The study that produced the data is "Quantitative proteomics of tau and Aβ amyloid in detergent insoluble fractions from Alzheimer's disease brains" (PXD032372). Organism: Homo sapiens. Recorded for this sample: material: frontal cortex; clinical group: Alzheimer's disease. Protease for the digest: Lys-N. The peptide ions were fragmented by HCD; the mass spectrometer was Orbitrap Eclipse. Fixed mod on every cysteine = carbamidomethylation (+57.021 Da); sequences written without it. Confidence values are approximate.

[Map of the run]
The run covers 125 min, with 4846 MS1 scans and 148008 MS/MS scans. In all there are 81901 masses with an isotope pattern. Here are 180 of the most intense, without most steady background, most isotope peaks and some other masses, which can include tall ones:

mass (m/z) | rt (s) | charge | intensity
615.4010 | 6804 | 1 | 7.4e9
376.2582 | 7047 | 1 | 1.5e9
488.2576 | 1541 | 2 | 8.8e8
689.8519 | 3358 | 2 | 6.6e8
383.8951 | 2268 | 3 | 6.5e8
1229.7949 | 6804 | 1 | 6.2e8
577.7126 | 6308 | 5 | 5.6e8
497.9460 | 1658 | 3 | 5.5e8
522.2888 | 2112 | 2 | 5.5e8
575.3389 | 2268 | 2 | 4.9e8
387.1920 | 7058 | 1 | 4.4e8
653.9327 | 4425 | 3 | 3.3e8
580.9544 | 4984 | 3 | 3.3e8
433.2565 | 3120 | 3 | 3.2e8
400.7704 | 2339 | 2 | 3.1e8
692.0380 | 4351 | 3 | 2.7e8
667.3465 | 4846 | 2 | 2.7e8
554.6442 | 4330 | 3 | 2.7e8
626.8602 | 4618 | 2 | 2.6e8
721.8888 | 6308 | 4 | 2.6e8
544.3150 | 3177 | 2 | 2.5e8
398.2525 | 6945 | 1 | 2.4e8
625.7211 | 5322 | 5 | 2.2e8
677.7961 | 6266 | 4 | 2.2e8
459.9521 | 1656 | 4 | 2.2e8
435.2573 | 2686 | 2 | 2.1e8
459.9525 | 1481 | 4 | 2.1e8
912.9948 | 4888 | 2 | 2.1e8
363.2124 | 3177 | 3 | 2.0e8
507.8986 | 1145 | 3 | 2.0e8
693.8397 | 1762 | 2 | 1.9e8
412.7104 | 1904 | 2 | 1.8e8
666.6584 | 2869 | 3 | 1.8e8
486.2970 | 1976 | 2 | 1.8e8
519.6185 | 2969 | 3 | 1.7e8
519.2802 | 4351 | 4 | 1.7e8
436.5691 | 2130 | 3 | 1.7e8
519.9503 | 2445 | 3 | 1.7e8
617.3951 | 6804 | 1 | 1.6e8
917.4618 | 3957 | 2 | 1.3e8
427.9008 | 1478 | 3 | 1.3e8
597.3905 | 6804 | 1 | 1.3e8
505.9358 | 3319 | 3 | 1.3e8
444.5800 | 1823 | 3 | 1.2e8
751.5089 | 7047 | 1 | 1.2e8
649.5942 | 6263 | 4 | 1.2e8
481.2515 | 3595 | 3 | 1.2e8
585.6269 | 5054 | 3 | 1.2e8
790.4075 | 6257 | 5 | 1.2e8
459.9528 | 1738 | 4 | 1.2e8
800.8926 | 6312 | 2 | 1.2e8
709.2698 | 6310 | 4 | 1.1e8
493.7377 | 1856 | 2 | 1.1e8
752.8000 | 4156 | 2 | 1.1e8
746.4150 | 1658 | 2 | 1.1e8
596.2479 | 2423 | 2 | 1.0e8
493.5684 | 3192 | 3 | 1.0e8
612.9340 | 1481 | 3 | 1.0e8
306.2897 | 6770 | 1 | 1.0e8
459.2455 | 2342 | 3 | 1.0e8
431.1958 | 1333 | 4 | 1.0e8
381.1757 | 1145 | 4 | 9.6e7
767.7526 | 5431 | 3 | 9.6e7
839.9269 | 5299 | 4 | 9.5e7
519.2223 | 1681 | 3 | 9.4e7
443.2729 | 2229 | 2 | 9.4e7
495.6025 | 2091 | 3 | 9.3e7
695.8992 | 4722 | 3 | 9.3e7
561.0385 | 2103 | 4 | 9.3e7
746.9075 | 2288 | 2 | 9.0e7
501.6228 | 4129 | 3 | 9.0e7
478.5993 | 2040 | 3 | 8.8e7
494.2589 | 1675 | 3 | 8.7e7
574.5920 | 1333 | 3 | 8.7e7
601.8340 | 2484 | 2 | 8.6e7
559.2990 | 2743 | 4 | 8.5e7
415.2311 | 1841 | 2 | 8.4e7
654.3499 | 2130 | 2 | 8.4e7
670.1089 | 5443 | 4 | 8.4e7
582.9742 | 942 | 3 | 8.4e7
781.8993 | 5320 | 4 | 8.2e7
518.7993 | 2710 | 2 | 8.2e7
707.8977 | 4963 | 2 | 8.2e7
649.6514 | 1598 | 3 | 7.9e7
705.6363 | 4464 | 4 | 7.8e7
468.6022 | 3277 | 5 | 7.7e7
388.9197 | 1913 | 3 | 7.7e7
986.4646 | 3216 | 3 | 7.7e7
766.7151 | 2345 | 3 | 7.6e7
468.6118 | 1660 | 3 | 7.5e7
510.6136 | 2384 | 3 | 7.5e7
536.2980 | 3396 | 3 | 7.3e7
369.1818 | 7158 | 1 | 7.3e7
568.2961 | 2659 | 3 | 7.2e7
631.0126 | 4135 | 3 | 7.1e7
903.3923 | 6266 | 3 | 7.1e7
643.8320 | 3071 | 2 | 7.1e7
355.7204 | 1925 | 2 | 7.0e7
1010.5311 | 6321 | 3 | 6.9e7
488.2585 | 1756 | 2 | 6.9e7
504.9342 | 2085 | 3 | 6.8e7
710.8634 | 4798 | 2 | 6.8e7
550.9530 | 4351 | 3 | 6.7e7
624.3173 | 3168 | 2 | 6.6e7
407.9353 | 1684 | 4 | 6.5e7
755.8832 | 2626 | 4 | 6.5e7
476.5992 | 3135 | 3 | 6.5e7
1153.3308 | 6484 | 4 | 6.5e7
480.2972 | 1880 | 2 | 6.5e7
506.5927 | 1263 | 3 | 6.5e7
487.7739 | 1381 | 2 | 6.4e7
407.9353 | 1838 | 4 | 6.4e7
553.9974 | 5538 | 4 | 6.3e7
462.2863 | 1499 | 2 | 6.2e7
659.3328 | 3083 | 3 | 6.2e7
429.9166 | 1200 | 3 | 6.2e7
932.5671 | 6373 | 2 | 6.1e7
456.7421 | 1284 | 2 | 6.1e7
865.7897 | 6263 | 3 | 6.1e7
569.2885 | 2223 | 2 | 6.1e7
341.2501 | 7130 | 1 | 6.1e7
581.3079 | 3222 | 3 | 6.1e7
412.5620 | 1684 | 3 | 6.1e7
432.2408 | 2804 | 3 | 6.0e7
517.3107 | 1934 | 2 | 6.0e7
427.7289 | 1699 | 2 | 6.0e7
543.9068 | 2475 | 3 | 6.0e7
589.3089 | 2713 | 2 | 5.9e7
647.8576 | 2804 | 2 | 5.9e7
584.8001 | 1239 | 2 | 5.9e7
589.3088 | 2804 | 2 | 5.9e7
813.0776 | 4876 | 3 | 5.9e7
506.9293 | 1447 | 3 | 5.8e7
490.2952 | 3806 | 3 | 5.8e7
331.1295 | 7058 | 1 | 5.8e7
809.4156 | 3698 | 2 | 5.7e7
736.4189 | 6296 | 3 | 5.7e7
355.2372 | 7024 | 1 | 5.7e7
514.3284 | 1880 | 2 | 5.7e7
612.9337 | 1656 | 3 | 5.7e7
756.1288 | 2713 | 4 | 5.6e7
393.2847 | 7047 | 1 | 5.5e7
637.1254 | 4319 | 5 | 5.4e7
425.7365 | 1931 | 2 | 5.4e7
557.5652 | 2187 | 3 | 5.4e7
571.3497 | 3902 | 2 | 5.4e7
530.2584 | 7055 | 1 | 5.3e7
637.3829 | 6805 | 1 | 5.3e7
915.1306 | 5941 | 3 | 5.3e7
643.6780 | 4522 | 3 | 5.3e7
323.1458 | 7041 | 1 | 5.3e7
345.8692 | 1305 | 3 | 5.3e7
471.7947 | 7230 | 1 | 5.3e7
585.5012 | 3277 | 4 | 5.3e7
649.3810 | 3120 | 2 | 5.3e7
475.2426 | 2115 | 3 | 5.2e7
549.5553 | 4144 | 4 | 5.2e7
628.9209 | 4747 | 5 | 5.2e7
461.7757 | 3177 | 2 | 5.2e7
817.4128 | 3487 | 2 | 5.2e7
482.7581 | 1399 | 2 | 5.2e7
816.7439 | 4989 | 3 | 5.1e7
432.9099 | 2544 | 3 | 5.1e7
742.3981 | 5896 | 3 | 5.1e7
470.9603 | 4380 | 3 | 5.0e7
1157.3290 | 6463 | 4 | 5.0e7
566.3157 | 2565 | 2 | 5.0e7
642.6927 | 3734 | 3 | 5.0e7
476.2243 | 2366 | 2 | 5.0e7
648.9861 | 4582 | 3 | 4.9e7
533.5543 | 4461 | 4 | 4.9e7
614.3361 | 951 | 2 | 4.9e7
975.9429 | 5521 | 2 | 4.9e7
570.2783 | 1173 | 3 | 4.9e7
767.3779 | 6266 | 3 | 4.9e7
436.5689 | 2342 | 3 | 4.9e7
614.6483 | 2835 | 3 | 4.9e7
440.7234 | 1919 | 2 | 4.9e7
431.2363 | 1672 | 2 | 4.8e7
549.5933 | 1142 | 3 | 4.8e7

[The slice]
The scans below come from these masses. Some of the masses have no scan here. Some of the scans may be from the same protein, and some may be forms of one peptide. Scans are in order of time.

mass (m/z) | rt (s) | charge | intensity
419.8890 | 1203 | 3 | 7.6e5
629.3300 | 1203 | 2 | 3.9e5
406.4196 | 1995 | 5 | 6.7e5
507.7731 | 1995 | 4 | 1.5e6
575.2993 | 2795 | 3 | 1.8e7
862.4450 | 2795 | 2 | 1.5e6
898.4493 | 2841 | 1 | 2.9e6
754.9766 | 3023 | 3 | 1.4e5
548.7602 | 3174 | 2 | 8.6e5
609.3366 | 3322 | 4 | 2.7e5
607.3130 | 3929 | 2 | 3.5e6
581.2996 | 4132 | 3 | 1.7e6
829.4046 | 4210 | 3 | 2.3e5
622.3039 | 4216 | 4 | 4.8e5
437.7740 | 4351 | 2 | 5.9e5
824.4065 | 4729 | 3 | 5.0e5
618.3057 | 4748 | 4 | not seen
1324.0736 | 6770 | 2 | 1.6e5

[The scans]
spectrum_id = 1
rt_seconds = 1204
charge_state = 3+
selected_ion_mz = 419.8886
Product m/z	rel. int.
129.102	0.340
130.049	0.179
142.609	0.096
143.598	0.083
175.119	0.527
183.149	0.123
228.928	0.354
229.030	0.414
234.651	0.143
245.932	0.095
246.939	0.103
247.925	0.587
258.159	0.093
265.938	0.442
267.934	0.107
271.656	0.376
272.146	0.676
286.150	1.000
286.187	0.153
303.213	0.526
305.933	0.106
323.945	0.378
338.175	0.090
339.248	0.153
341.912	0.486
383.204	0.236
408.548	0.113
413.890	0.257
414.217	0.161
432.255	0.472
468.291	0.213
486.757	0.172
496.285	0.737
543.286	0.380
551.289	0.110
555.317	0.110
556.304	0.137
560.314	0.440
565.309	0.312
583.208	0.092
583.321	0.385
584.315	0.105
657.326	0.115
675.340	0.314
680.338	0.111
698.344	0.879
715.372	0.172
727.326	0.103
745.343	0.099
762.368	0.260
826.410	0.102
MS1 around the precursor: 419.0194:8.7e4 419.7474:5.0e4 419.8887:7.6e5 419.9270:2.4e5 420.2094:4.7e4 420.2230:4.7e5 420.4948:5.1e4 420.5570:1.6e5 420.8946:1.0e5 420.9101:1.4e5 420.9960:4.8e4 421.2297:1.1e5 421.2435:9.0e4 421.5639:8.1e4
Assigned peaks: 175.119 is y1 +R, 303.213 is y2 +K, 432.255 is y3 +E, 560.314 is y4 +Q, 675.340 is y5 +D, 338.175 is y5^2+, 762.368 is y6 +S, 486.757 is y8^2+ +PL, 130.049 is b1 +(ac)-S, 286.150 is b2 +R, 383.204 is b3 +P, 496.285 is b4 +L, 583.321 is b5 +S, 698.344 is b6 +D, 826.410 is b7 +Q, 286.187 is y2-NH3, 143.598 is y2-NH3^2+, 543.286 is y4-NH3, 271.656 is y4-H2O^2+, 272.146 is y4-NH3^2+, 657.326 is y5-H2O, 745.343 is y6-NH3, 565.309 is b5-H2O, 680.338 is b6-H2O, 258.159 is a2, 468.291 is a4, 413.890 is parent-H2O^3+, 414.217 is parent-NH3^3+
Top candidate: (ac)-SRPLSDQEKR, probability 99%
Source protein: Glycogen phosphorylase, muscle form (PYGM, P11217)

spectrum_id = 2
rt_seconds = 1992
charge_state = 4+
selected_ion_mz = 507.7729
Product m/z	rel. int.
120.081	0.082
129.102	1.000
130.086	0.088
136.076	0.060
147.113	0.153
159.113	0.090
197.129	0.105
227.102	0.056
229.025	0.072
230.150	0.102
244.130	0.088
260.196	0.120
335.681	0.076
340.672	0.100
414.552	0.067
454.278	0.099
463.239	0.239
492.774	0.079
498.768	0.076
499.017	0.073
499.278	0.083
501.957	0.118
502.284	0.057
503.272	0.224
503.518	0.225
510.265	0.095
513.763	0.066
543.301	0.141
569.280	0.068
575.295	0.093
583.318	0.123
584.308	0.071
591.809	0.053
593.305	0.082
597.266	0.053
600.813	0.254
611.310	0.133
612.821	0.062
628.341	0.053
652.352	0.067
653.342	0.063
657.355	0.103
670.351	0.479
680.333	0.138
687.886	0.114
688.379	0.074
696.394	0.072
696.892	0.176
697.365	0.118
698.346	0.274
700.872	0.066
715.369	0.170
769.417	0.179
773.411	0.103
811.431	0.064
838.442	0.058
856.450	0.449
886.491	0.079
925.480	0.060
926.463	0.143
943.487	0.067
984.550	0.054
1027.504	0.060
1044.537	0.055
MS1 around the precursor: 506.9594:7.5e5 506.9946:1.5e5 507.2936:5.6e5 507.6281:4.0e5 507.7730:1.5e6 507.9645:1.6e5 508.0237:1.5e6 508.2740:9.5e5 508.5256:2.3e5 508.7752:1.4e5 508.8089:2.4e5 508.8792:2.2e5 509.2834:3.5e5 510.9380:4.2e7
Assigned peaks: 147.113 is y1 +K, 260.196 is y2 +L, 454.278 is y4 +GH, 583.318 is y5 +E, 670.351 is y6 +S, 335.681 is y6^2+, 769.417 is y7 +V, 856.450 is y8 +S, 984.550 is y9 +K, 492.774 is y9^2+, 543.301 is y10^2+ +T, 600.813 is y11^2+ +D, 657.355 is y12^2+ +L, 700.872 is y13^2+ +S, 628.341 is b5, 715.369 is b6 +S, 943.487 is b8 +LD, 1044.537 is b9 +T, 129.102 is y1-H2O, 130.086 is y1-NH3, 652.352 is y6-H2O, 838.442 is y8-H2O, 591.809 is y11-H2O^2+, 510.265 is b4-NH3, 611.310 is b5-NH3, 697.365 is b6-H2O, 698.346 is b6-NH3, 811.431 is b7-NH3, 925.480 is b8-H2O, 926.463 is b8-NH3, 463.239 is b8-H2O^2+, 1027.504 is b9-NH3, 513.763 is b9-H2O^2+, 503.272 is parent-H2O^4+, 503.518 is parent-NH3^4+, 230.150 is internal-TK
Top candidate: QIRETSLDTKSVSEGHLK, probability 90%

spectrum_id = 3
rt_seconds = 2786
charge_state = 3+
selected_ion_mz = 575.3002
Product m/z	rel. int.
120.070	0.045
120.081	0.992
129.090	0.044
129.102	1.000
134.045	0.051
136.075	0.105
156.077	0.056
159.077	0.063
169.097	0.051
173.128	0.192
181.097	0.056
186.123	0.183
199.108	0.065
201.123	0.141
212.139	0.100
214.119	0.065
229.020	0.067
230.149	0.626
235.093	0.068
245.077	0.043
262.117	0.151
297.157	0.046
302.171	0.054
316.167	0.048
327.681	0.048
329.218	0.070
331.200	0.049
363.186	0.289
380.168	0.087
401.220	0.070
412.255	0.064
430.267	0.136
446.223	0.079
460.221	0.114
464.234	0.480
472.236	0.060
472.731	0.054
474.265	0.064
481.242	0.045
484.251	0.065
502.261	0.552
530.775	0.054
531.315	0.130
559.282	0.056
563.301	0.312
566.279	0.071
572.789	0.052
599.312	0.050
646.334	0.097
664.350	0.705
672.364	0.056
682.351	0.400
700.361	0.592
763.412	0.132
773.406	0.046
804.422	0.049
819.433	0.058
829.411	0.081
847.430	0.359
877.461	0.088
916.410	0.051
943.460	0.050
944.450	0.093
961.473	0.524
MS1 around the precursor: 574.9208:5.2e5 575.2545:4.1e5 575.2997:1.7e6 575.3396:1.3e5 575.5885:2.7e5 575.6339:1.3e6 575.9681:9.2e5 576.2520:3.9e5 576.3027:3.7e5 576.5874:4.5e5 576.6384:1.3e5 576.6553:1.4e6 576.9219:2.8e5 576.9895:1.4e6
Assigned peaks: 134.045 is y1 +D, 235.093 is y2 +T, 363.186 is y3 +K, 464.234 is y4 +T, 563.301 is y5 +V, 664.350 is y6 +T, 763.412 is y7 +V, 877.461 is y8 +N, 502.261 is b6, 599.312 is b7 +P, 700.361 is b8 +T, 847.430 is b9 +F, 961.473 is b10 +N, 481.242 is b10^2+, 530.775 is b11^2+ +V, 446.223 is y4-H2O, 646.334 is y6-H2O, 199.108 is b2-NH3, 484.251 is b6-H2O, 682.351 is b8-H2O, 829.411 is b9-H2O, 943.460 is b10-H2O, 944.450 is b10-NH3, 472.236 is b10-H2O^2+, 472.731 is b10-NH3^2+, 572.789 is b12-NH3^2+, 474.265 is a6, 672.364 is a8, 819.433 is a9, 159.077 is internal-TG, 169.097 is internal-AP, 173.128 is internal-VT-CO, 186.123 is internal-NV-CO, 201.123 is internal-VT, 212.139 is internal-TK-H2O, 214.119 is internal-NV, 230.149 is internal-TK, 262.117 is internal-FN, 302.171 is internal-TVT, 329.218 is internal-VTK, 331.200 is internal-TKT, 430.267 is internal-TVTK, 460.221 is internal-PTFN, 120.081 is F immonium
Top candidate: KSTGGAPTFNVTVTKTD, probability 99%
Source protein: Profilin-1 (PFN1, P07737)

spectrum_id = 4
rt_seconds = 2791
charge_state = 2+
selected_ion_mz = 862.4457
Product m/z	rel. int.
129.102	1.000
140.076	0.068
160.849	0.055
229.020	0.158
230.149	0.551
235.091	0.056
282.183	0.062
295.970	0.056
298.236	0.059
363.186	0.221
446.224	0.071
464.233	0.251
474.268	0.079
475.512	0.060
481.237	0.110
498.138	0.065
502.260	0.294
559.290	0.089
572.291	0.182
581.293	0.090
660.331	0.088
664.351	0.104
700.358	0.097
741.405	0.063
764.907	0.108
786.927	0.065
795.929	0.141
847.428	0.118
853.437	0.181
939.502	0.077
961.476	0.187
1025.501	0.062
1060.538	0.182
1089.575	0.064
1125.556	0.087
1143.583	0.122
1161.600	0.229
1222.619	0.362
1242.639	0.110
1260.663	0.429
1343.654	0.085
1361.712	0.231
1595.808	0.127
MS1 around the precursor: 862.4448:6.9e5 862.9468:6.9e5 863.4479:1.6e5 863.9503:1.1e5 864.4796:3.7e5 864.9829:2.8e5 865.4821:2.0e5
The same neutral mass as scan 3, at another charge and at about the same time. The peaks in common include scan 3's b8, b9, b10, b10^2+, y2, y3, y4 and y6.
Assigned peaks: 235.091 is y2 +TD, 363.186 is y3 +K, 464.233 is y4 +T, 664.351 is y6 +TV, 1125.556 is y10, 1222.619 is y11 +P, 1595.808 is y16, 502.260 is b6, 700.358 is b8 +PT, 847.428 is b9 +F, 961.476 is b10 +N, 481.237 is b10^2+, 1060.538 is b11 +V, 1161.600 is b12 +T, 581.293 is b12^2+, 1260.663 is b13 +V, 1361.712 is b14 +T, 795.929 is b16^2+ +KT, 446.224 is y4-H2O, 1143.583 is b12-H2O, 572.291 is b12-H2O^2+, 1242.639 is b13-H2O, 786.927 is b16-H2O^2+, 474.268 is a6, 853.437 is parent-H2O^2+, 230.149 is internal-TK, 559.290 is internal-PTFNV, 660.331 is internal-PTFNVT
Top candidate: KSTGGAPTFNVTVTKTD, probability 99%
Source protein: Profilin-1 (PFN1, P07737)

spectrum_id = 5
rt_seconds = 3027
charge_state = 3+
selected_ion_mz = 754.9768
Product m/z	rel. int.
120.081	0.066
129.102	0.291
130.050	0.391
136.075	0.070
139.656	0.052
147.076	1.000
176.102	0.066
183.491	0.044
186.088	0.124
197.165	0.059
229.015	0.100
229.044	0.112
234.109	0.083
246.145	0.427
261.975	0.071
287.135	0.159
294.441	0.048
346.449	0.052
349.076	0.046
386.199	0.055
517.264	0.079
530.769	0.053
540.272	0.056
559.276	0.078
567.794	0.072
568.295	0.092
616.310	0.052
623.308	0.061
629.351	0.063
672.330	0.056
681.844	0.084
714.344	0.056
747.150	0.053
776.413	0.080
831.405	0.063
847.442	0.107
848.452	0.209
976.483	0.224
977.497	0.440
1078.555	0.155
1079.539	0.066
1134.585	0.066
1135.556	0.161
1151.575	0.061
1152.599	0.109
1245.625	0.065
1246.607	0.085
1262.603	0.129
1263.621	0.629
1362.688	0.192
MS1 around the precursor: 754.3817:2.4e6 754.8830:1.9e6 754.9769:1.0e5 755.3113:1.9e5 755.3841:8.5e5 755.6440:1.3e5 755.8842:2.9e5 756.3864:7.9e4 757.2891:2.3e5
Assigned peaks: none made
Top candidate: no peptide assigned

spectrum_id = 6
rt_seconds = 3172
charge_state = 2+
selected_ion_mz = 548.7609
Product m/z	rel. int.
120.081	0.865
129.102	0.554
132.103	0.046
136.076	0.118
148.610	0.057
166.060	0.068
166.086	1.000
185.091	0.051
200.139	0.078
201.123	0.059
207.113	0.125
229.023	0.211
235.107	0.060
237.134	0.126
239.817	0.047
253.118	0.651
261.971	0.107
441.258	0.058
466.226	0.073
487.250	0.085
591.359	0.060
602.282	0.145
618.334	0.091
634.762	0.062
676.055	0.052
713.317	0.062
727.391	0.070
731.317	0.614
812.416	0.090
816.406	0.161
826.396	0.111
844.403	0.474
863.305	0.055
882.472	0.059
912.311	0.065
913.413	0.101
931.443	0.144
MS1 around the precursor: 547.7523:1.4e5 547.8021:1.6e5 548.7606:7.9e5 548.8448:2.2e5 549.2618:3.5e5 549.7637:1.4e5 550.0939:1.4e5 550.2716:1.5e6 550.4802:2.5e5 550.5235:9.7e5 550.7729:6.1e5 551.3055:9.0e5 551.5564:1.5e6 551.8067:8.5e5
Assigned peaks: 166.086 is y1 +F, 253.118 is y2 +S, 200.139 is b2 +KA, 487.250 is b5 +TAD, 602.282 is b6 +D, 731.317 is b7 +E, 844.403 is b8 +L, 931.443 is b9 +S, 466.226 is b9^2+, 235.107 is y2-H2O, 826.396 is b8-H2O, 816.406 is a8, 201.123 is internal-LS, 120.081 is F immonium
Top candidate: KATADDELSF, probability 65%; KDKDDELSF, probability 30%
Source protein: Growth factor receptor-bound protein 2 (GRB2, P62993), if the peptide is right

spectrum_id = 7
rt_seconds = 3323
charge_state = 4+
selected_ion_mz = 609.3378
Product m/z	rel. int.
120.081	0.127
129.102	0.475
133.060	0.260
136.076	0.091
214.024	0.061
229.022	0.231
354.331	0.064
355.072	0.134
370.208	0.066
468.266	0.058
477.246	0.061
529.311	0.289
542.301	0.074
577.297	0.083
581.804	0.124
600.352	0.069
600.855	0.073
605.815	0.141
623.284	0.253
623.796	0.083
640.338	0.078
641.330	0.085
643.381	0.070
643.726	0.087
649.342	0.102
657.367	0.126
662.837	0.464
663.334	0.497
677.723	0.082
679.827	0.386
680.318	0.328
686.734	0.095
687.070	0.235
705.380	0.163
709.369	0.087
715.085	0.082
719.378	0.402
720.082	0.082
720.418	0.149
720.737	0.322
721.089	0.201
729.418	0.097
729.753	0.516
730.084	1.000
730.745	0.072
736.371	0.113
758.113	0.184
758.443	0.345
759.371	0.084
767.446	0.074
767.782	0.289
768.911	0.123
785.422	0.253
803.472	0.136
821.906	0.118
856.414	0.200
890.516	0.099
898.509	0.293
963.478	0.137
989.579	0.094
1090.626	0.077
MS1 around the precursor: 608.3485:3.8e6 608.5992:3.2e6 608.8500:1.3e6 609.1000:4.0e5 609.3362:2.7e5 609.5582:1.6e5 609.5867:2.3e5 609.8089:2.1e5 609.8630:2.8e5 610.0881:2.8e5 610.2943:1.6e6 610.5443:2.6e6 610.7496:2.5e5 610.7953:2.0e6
Assigned peaks: 529.311 is y5, 657.367 is y6 +Q, 785.422 is y7 +Q, 898.509 is y8 +L, 605.815 is b10^2+, 662.837 is b11^2+ +N, 719.378 is b12^2+ +I, 768.911 is b13^2+ +V, 640.338 is y6-NH3, 120.081 is b2-H2O^2+, 370.208 is internal-LQQ, 663.334 is b11^2+ isotope
Top candidate: KQAQQQRNLDNIVLQQPRIGS, probability 90%
Source protein: Exocyst complex component 6B (EXOC6B, Q9Y2D4)

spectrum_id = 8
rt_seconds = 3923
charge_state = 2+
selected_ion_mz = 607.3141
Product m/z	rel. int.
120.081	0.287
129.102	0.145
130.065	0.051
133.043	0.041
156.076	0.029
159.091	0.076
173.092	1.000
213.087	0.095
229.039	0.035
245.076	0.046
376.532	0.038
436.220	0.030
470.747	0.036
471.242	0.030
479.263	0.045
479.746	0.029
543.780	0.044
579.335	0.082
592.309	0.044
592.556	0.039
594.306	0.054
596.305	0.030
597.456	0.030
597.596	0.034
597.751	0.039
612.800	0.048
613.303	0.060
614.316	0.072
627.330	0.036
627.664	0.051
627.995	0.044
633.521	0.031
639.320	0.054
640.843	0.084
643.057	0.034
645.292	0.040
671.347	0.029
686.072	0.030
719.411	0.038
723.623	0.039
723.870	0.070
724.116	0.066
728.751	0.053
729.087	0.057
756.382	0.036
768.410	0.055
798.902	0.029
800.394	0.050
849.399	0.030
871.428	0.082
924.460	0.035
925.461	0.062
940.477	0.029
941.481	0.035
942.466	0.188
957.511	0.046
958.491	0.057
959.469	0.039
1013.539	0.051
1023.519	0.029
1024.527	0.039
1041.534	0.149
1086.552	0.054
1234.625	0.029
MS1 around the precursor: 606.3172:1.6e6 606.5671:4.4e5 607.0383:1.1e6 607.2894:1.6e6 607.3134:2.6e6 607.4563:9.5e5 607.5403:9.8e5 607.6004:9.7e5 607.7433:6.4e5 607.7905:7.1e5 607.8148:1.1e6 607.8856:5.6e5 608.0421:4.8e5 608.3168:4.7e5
Assigned peaks: 173.092 is y2 +PG, 614.316 is b6, 800.394 is b7 +W, 871.428 is b8 +A, 436.220 is b8^2+, 942.466 is b9 +A, 1041.534 is b10 +V, 768.410 is y8-H2O, 596.305 is b6-H2O, 924.460 is b9-H2O, 1023.519 is b10-H2O, 1013.539 is a10, 159.091 is W immonium
Top candidate: KDSPSVWAAVPG, probability 90%
Source protein: Profilin-1 (PFN1, P07737)

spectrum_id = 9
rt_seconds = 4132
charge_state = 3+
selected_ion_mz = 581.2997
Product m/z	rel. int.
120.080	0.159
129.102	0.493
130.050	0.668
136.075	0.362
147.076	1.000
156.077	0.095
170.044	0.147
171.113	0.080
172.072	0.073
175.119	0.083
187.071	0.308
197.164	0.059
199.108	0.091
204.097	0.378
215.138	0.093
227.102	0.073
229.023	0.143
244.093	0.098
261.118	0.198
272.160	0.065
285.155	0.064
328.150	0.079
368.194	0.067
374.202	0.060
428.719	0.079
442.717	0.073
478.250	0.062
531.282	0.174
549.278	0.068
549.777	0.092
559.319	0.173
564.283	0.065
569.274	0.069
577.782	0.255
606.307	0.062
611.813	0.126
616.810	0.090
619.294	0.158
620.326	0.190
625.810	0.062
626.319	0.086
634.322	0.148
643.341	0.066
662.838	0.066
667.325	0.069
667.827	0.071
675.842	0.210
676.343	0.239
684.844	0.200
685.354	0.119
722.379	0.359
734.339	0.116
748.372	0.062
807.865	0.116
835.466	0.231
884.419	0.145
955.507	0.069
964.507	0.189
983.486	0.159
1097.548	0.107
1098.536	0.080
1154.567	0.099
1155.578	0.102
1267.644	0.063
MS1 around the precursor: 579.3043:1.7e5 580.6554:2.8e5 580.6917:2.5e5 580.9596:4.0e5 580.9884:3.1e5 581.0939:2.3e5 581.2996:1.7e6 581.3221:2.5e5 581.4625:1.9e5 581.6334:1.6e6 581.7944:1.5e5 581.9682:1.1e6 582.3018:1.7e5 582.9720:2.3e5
Assigned peaks: 147.076 is y1 +Q, 204.097 is y2 +G, 261.118 is y3 +G, 374.202 is y4 +L, 884.419 is b7, 442.717 is b7^2+, 983.486 is b8 +V, 1097.548 is b9 +N, 549.278 is b9^2+, 1154.567 is b10 +G, 577.782 is b10^2+, 1267.644 is b11 +L, 634.322 is b11^2+, 684.844 is b12^2+ +T, 130.050 is y1-NH3, 187.071 is y2-NH3, 244.093 is y3-NH3, 227.102 is b2-NH3, 569.274 is b10-NH3^2+, 625.810 is b11-NH3^2+, 675.842 is b12-H2O^2+, 676.343 is b12-NH3^2+, 171.113 is internal-GL, 172.072 is internal-NG, 215.138 is internal-LT, 272.160 is internal-GLT, 285.155 is internal-NGL, 120.080 is F immonium, 136.075 is Y immonium, 549.777 is b9^2+ isotope, 1155.578 is b10 isotope
Top candidate: KDRSSFYVNGLTLGGQ, probability 99%
Source protein: Profilin-1 (PFN1, P07737)

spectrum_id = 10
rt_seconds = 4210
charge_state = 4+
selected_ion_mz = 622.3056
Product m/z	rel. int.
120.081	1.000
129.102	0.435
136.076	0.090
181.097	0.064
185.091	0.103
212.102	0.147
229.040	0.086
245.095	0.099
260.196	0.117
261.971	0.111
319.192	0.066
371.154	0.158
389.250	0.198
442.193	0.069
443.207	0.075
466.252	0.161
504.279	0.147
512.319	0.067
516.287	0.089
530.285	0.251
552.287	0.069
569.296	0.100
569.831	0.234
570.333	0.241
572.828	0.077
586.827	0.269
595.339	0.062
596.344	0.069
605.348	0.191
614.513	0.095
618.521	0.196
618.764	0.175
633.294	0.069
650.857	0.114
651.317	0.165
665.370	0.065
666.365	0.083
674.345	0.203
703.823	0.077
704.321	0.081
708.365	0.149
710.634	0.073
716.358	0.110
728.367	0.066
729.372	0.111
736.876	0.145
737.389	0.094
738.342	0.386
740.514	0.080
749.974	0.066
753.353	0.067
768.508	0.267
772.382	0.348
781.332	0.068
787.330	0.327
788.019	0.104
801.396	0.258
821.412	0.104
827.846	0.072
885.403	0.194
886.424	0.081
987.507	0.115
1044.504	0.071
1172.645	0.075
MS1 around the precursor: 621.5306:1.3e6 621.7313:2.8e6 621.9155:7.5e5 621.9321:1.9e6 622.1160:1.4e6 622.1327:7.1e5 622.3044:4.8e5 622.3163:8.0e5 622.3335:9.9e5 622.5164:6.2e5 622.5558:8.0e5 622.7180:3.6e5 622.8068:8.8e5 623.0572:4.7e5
Assigned peaks: 389.250 is y3 +LRT, 504.279 is y4 +D, 651.317 is y5 +M(ox), 738.342 is y6 +S, 885.403 is y7 +F, 443.207 is y7^2+, 530.285 is b9^2+, 1172.645 is b10 +L, 586.827 is b10^2+, 650.857 is b11^2+ +Q, 708.365 is b12^2+ +D, 736.876 is b13^2+ +G, 801.396 is b14^2+ +E, 633.294 is y5-H2O, 674.345 is y6-CH4SO, 821.412 is y7-CH4SO, 728.367 is b13-NH3^2+, 120.081 is F immonium
Top candidate: KCSVIRDSLLQDGEFSM(ox)DLRT, probability 99%
Source protein: Profilin-1 (PFN1, P07737)

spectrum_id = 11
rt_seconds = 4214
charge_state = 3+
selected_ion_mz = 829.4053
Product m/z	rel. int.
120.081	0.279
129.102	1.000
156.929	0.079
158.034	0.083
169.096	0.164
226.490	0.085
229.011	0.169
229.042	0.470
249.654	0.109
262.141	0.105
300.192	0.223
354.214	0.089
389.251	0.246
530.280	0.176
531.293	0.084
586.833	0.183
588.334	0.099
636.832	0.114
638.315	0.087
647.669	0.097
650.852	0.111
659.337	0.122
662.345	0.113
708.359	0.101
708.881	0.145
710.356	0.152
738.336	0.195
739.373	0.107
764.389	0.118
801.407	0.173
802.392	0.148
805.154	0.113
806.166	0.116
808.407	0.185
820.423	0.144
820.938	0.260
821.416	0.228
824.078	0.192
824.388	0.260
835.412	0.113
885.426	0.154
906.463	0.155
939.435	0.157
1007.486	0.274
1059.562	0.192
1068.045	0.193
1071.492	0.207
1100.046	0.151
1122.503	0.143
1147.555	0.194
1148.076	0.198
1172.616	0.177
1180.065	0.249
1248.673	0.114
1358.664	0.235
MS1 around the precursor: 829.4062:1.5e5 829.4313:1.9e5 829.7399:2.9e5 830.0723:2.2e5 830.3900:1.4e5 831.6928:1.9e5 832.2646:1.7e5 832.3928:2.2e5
The same neutral mass as scan 10, at another charge and at about the same time. The peaks in common include that scan's b9^2+, b10^2+, b11^2+, b12^2+, b14^2+, y3 and y6.
Assigned peaks: 389.251 is y3 +LRT, 738.336 is y6 +SM(ox)D, 885.426 is y7 +F, 1071.492 is y9 +GE, 1059.562 is b9, 530.280 is b9^2+, 586.833 is b10^2+ +L, 650.852 is b11^2+ +Q, 708.359 is b12^2+ +D, 801.407 is b14^2+ +GE, 821.416 is y7-CH4SO, 1007.486 is y9-CH4SO, 1122.503 is y10-CH4SO, 300.192 is internal-SVI, 120.081 is F immonium
Top candidate: KCSVIRDSLLQDGEFSM(ox)DLRT, probability 90%
Source protein: Profilin-1 (PFN1, P07737)

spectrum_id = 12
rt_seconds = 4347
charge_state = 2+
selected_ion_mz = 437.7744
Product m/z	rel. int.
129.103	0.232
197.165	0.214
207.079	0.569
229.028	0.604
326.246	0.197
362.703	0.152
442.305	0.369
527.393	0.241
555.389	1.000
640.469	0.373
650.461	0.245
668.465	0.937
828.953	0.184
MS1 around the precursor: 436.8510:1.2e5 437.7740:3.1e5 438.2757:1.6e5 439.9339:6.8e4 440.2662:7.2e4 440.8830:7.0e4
Assigned peaks: 207.079 is y2 +MG, 442.305 is b4, 555.389 is b5 +L, 668.465 is b6 +L, 650.461 is b6-H2O, 527.393 is a5, 326.246 is internal-LVL
Top candidate: KTLVLLMG, probability 90%
Source protein: Profilin-1 (PFN1, P07737)

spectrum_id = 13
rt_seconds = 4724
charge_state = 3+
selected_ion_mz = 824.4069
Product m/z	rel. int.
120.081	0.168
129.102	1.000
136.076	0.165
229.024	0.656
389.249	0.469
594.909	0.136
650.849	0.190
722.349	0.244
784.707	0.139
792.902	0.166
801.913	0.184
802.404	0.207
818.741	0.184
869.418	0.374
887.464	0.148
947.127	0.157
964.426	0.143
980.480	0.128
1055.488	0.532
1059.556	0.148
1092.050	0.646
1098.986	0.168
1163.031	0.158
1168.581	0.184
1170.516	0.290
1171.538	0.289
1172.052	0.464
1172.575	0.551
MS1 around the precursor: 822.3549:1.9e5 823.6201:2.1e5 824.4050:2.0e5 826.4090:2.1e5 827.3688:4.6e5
Assigned peaks: 389.249 is y3 +LRT, 722.349 is y6 +SMD, 869.418 is y7 +F, 1055.488 is y9 +GE, 1170.516 is y10 +D, 1171.538 is y20^2+, 1059.556 is b9, 650.849 is b11^2+ +LQ, 1163.031 is y20-NH3^2+, 792.902 is b14-NH3^2+, 120.081 is F immonium
Top candidate: KCSVIRDSLLQDGEFSMDLRT at M+1, probability 85%
Source protein: Profilin-1 (PFN1, P07737)

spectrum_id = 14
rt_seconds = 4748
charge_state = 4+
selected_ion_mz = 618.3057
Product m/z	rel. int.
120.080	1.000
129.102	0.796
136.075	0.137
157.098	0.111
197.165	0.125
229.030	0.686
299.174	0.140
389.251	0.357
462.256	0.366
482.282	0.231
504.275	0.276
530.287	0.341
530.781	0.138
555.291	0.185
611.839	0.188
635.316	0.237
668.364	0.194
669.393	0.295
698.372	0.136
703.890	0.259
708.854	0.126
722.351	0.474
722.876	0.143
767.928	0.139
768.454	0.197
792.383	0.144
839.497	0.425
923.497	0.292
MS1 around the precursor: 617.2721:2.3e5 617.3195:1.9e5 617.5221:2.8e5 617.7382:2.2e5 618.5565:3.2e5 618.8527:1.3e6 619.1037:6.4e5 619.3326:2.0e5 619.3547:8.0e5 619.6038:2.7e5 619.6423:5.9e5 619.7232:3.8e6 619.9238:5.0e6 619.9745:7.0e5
Against scan 10, this peptide measures about 16.00 Da lighter. Shared peaks include scan 10's b9^2+, y3 and y4. Shifted by that mass: scan 10's y5 to 635.316, y6 to 722.351.
Assigned peaks: 389.251 is y3 +LRT, 504.275 is y4 +D, 635.316 is y5 +M, 722.351 is y6 +S, 530.287 is b9^2+, 792.383 is b14-H2O^2+, 120.080 is F immonium
Top candidate: KCSVIRDSLLQDGEFSMDLRT, probability 90%
Source protein: Profilin-1 (PFN1, P07737)

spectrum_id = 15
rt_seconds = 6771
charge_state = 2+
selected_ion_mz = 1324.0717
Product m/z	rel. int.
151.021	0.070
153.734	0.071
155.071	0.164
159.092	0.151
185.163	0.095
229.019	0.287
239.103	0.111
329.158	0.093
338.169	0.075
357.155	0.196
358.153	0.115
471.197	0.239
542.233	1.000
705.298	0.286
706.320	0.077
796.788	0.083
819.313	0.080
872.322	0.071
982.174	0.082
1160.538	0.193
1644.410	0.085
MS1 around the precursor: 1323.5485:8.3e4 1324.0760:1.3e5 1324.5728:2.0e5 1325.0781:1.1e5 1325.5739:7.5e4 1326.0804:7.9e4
Assigned peaks: 239.103 is y2 +GY, 338.169 is y3 +V, 357.155 is b3 +(ac)-AGW, 471.197 is b4 +N, 542.233 is b5 +A, 705.298 is b6 +Y, 1160.538 is b10, 329.158 is a3, 358.153 is internal-GWN, 159.092 is W immonium
Top candidate: (ac)-AGWNAYIDNLM(ox)ADGTCQDAAIVGY, probability 90%
Source protein: Profilin-1 (PFN1, P07737)

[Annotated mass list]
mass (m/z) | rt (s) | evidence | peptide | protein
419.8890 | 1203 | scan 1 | (ac)-SRPLSDQEKR | PYGM
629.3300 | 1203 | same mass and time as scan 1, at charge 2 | (ac)-SRPLSDQEKR | PYGM
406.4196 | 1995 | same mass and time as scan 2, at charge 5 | QIRETSLDTKSVSEGHLK | -
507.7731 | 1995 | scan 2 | QIRETSLDTKSVSEGHLK | -
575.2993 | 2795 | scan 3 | KSTGGAPTFNVTVTKTD | PFN1
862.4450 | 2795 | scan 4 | KSTGGAPTFNVTVTKTD | PFN1
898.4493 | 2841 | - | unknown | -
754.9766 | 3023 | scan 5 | unknown | -
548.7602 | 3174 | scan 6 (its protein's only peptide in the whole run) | KATADDELSF (uncertain) | GRB2, if the peptide is right (rests on one peptide)
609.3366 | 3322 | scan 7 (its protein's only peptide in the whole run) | KQAQQQRNLDNIVLQQPRIGS | EXOC6B (rests on one peptide)
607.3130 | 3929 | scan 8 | KDSPSVWAAVPG | PFN1
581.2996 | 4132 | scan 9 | KDRSSFYVNGLTLGGQ | PFN1
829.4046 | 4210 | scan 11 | KCSVIRDSLLQDGEFSM(ox)DLRT | PFN1
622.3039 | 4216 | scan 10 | KCSVIRDSLLQDGEFSM(ox)DLRT | PFN1
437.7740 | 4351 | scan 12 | KTLVLLMG | PFN1
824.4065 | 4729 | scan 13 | KCSVIRDSLLQDGEFSMDLRT at M+1 | PFN1
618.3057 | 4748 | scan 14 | KCSVIRDSLLQDGEFSMDLRT | PFN1
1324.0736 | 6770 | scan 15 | (ac)-AGWNAYIDNLM(ox)ADGTCQDAAIVGY | PFN1

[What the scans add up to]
- Scans 3, 4, 8, 9, 10, 11, 12, 13, 14 and 15: 6 peptides of Profilin-1 (PFN1, P07737). These scans cover residues 2-37 and 54-115 of its 140 residues.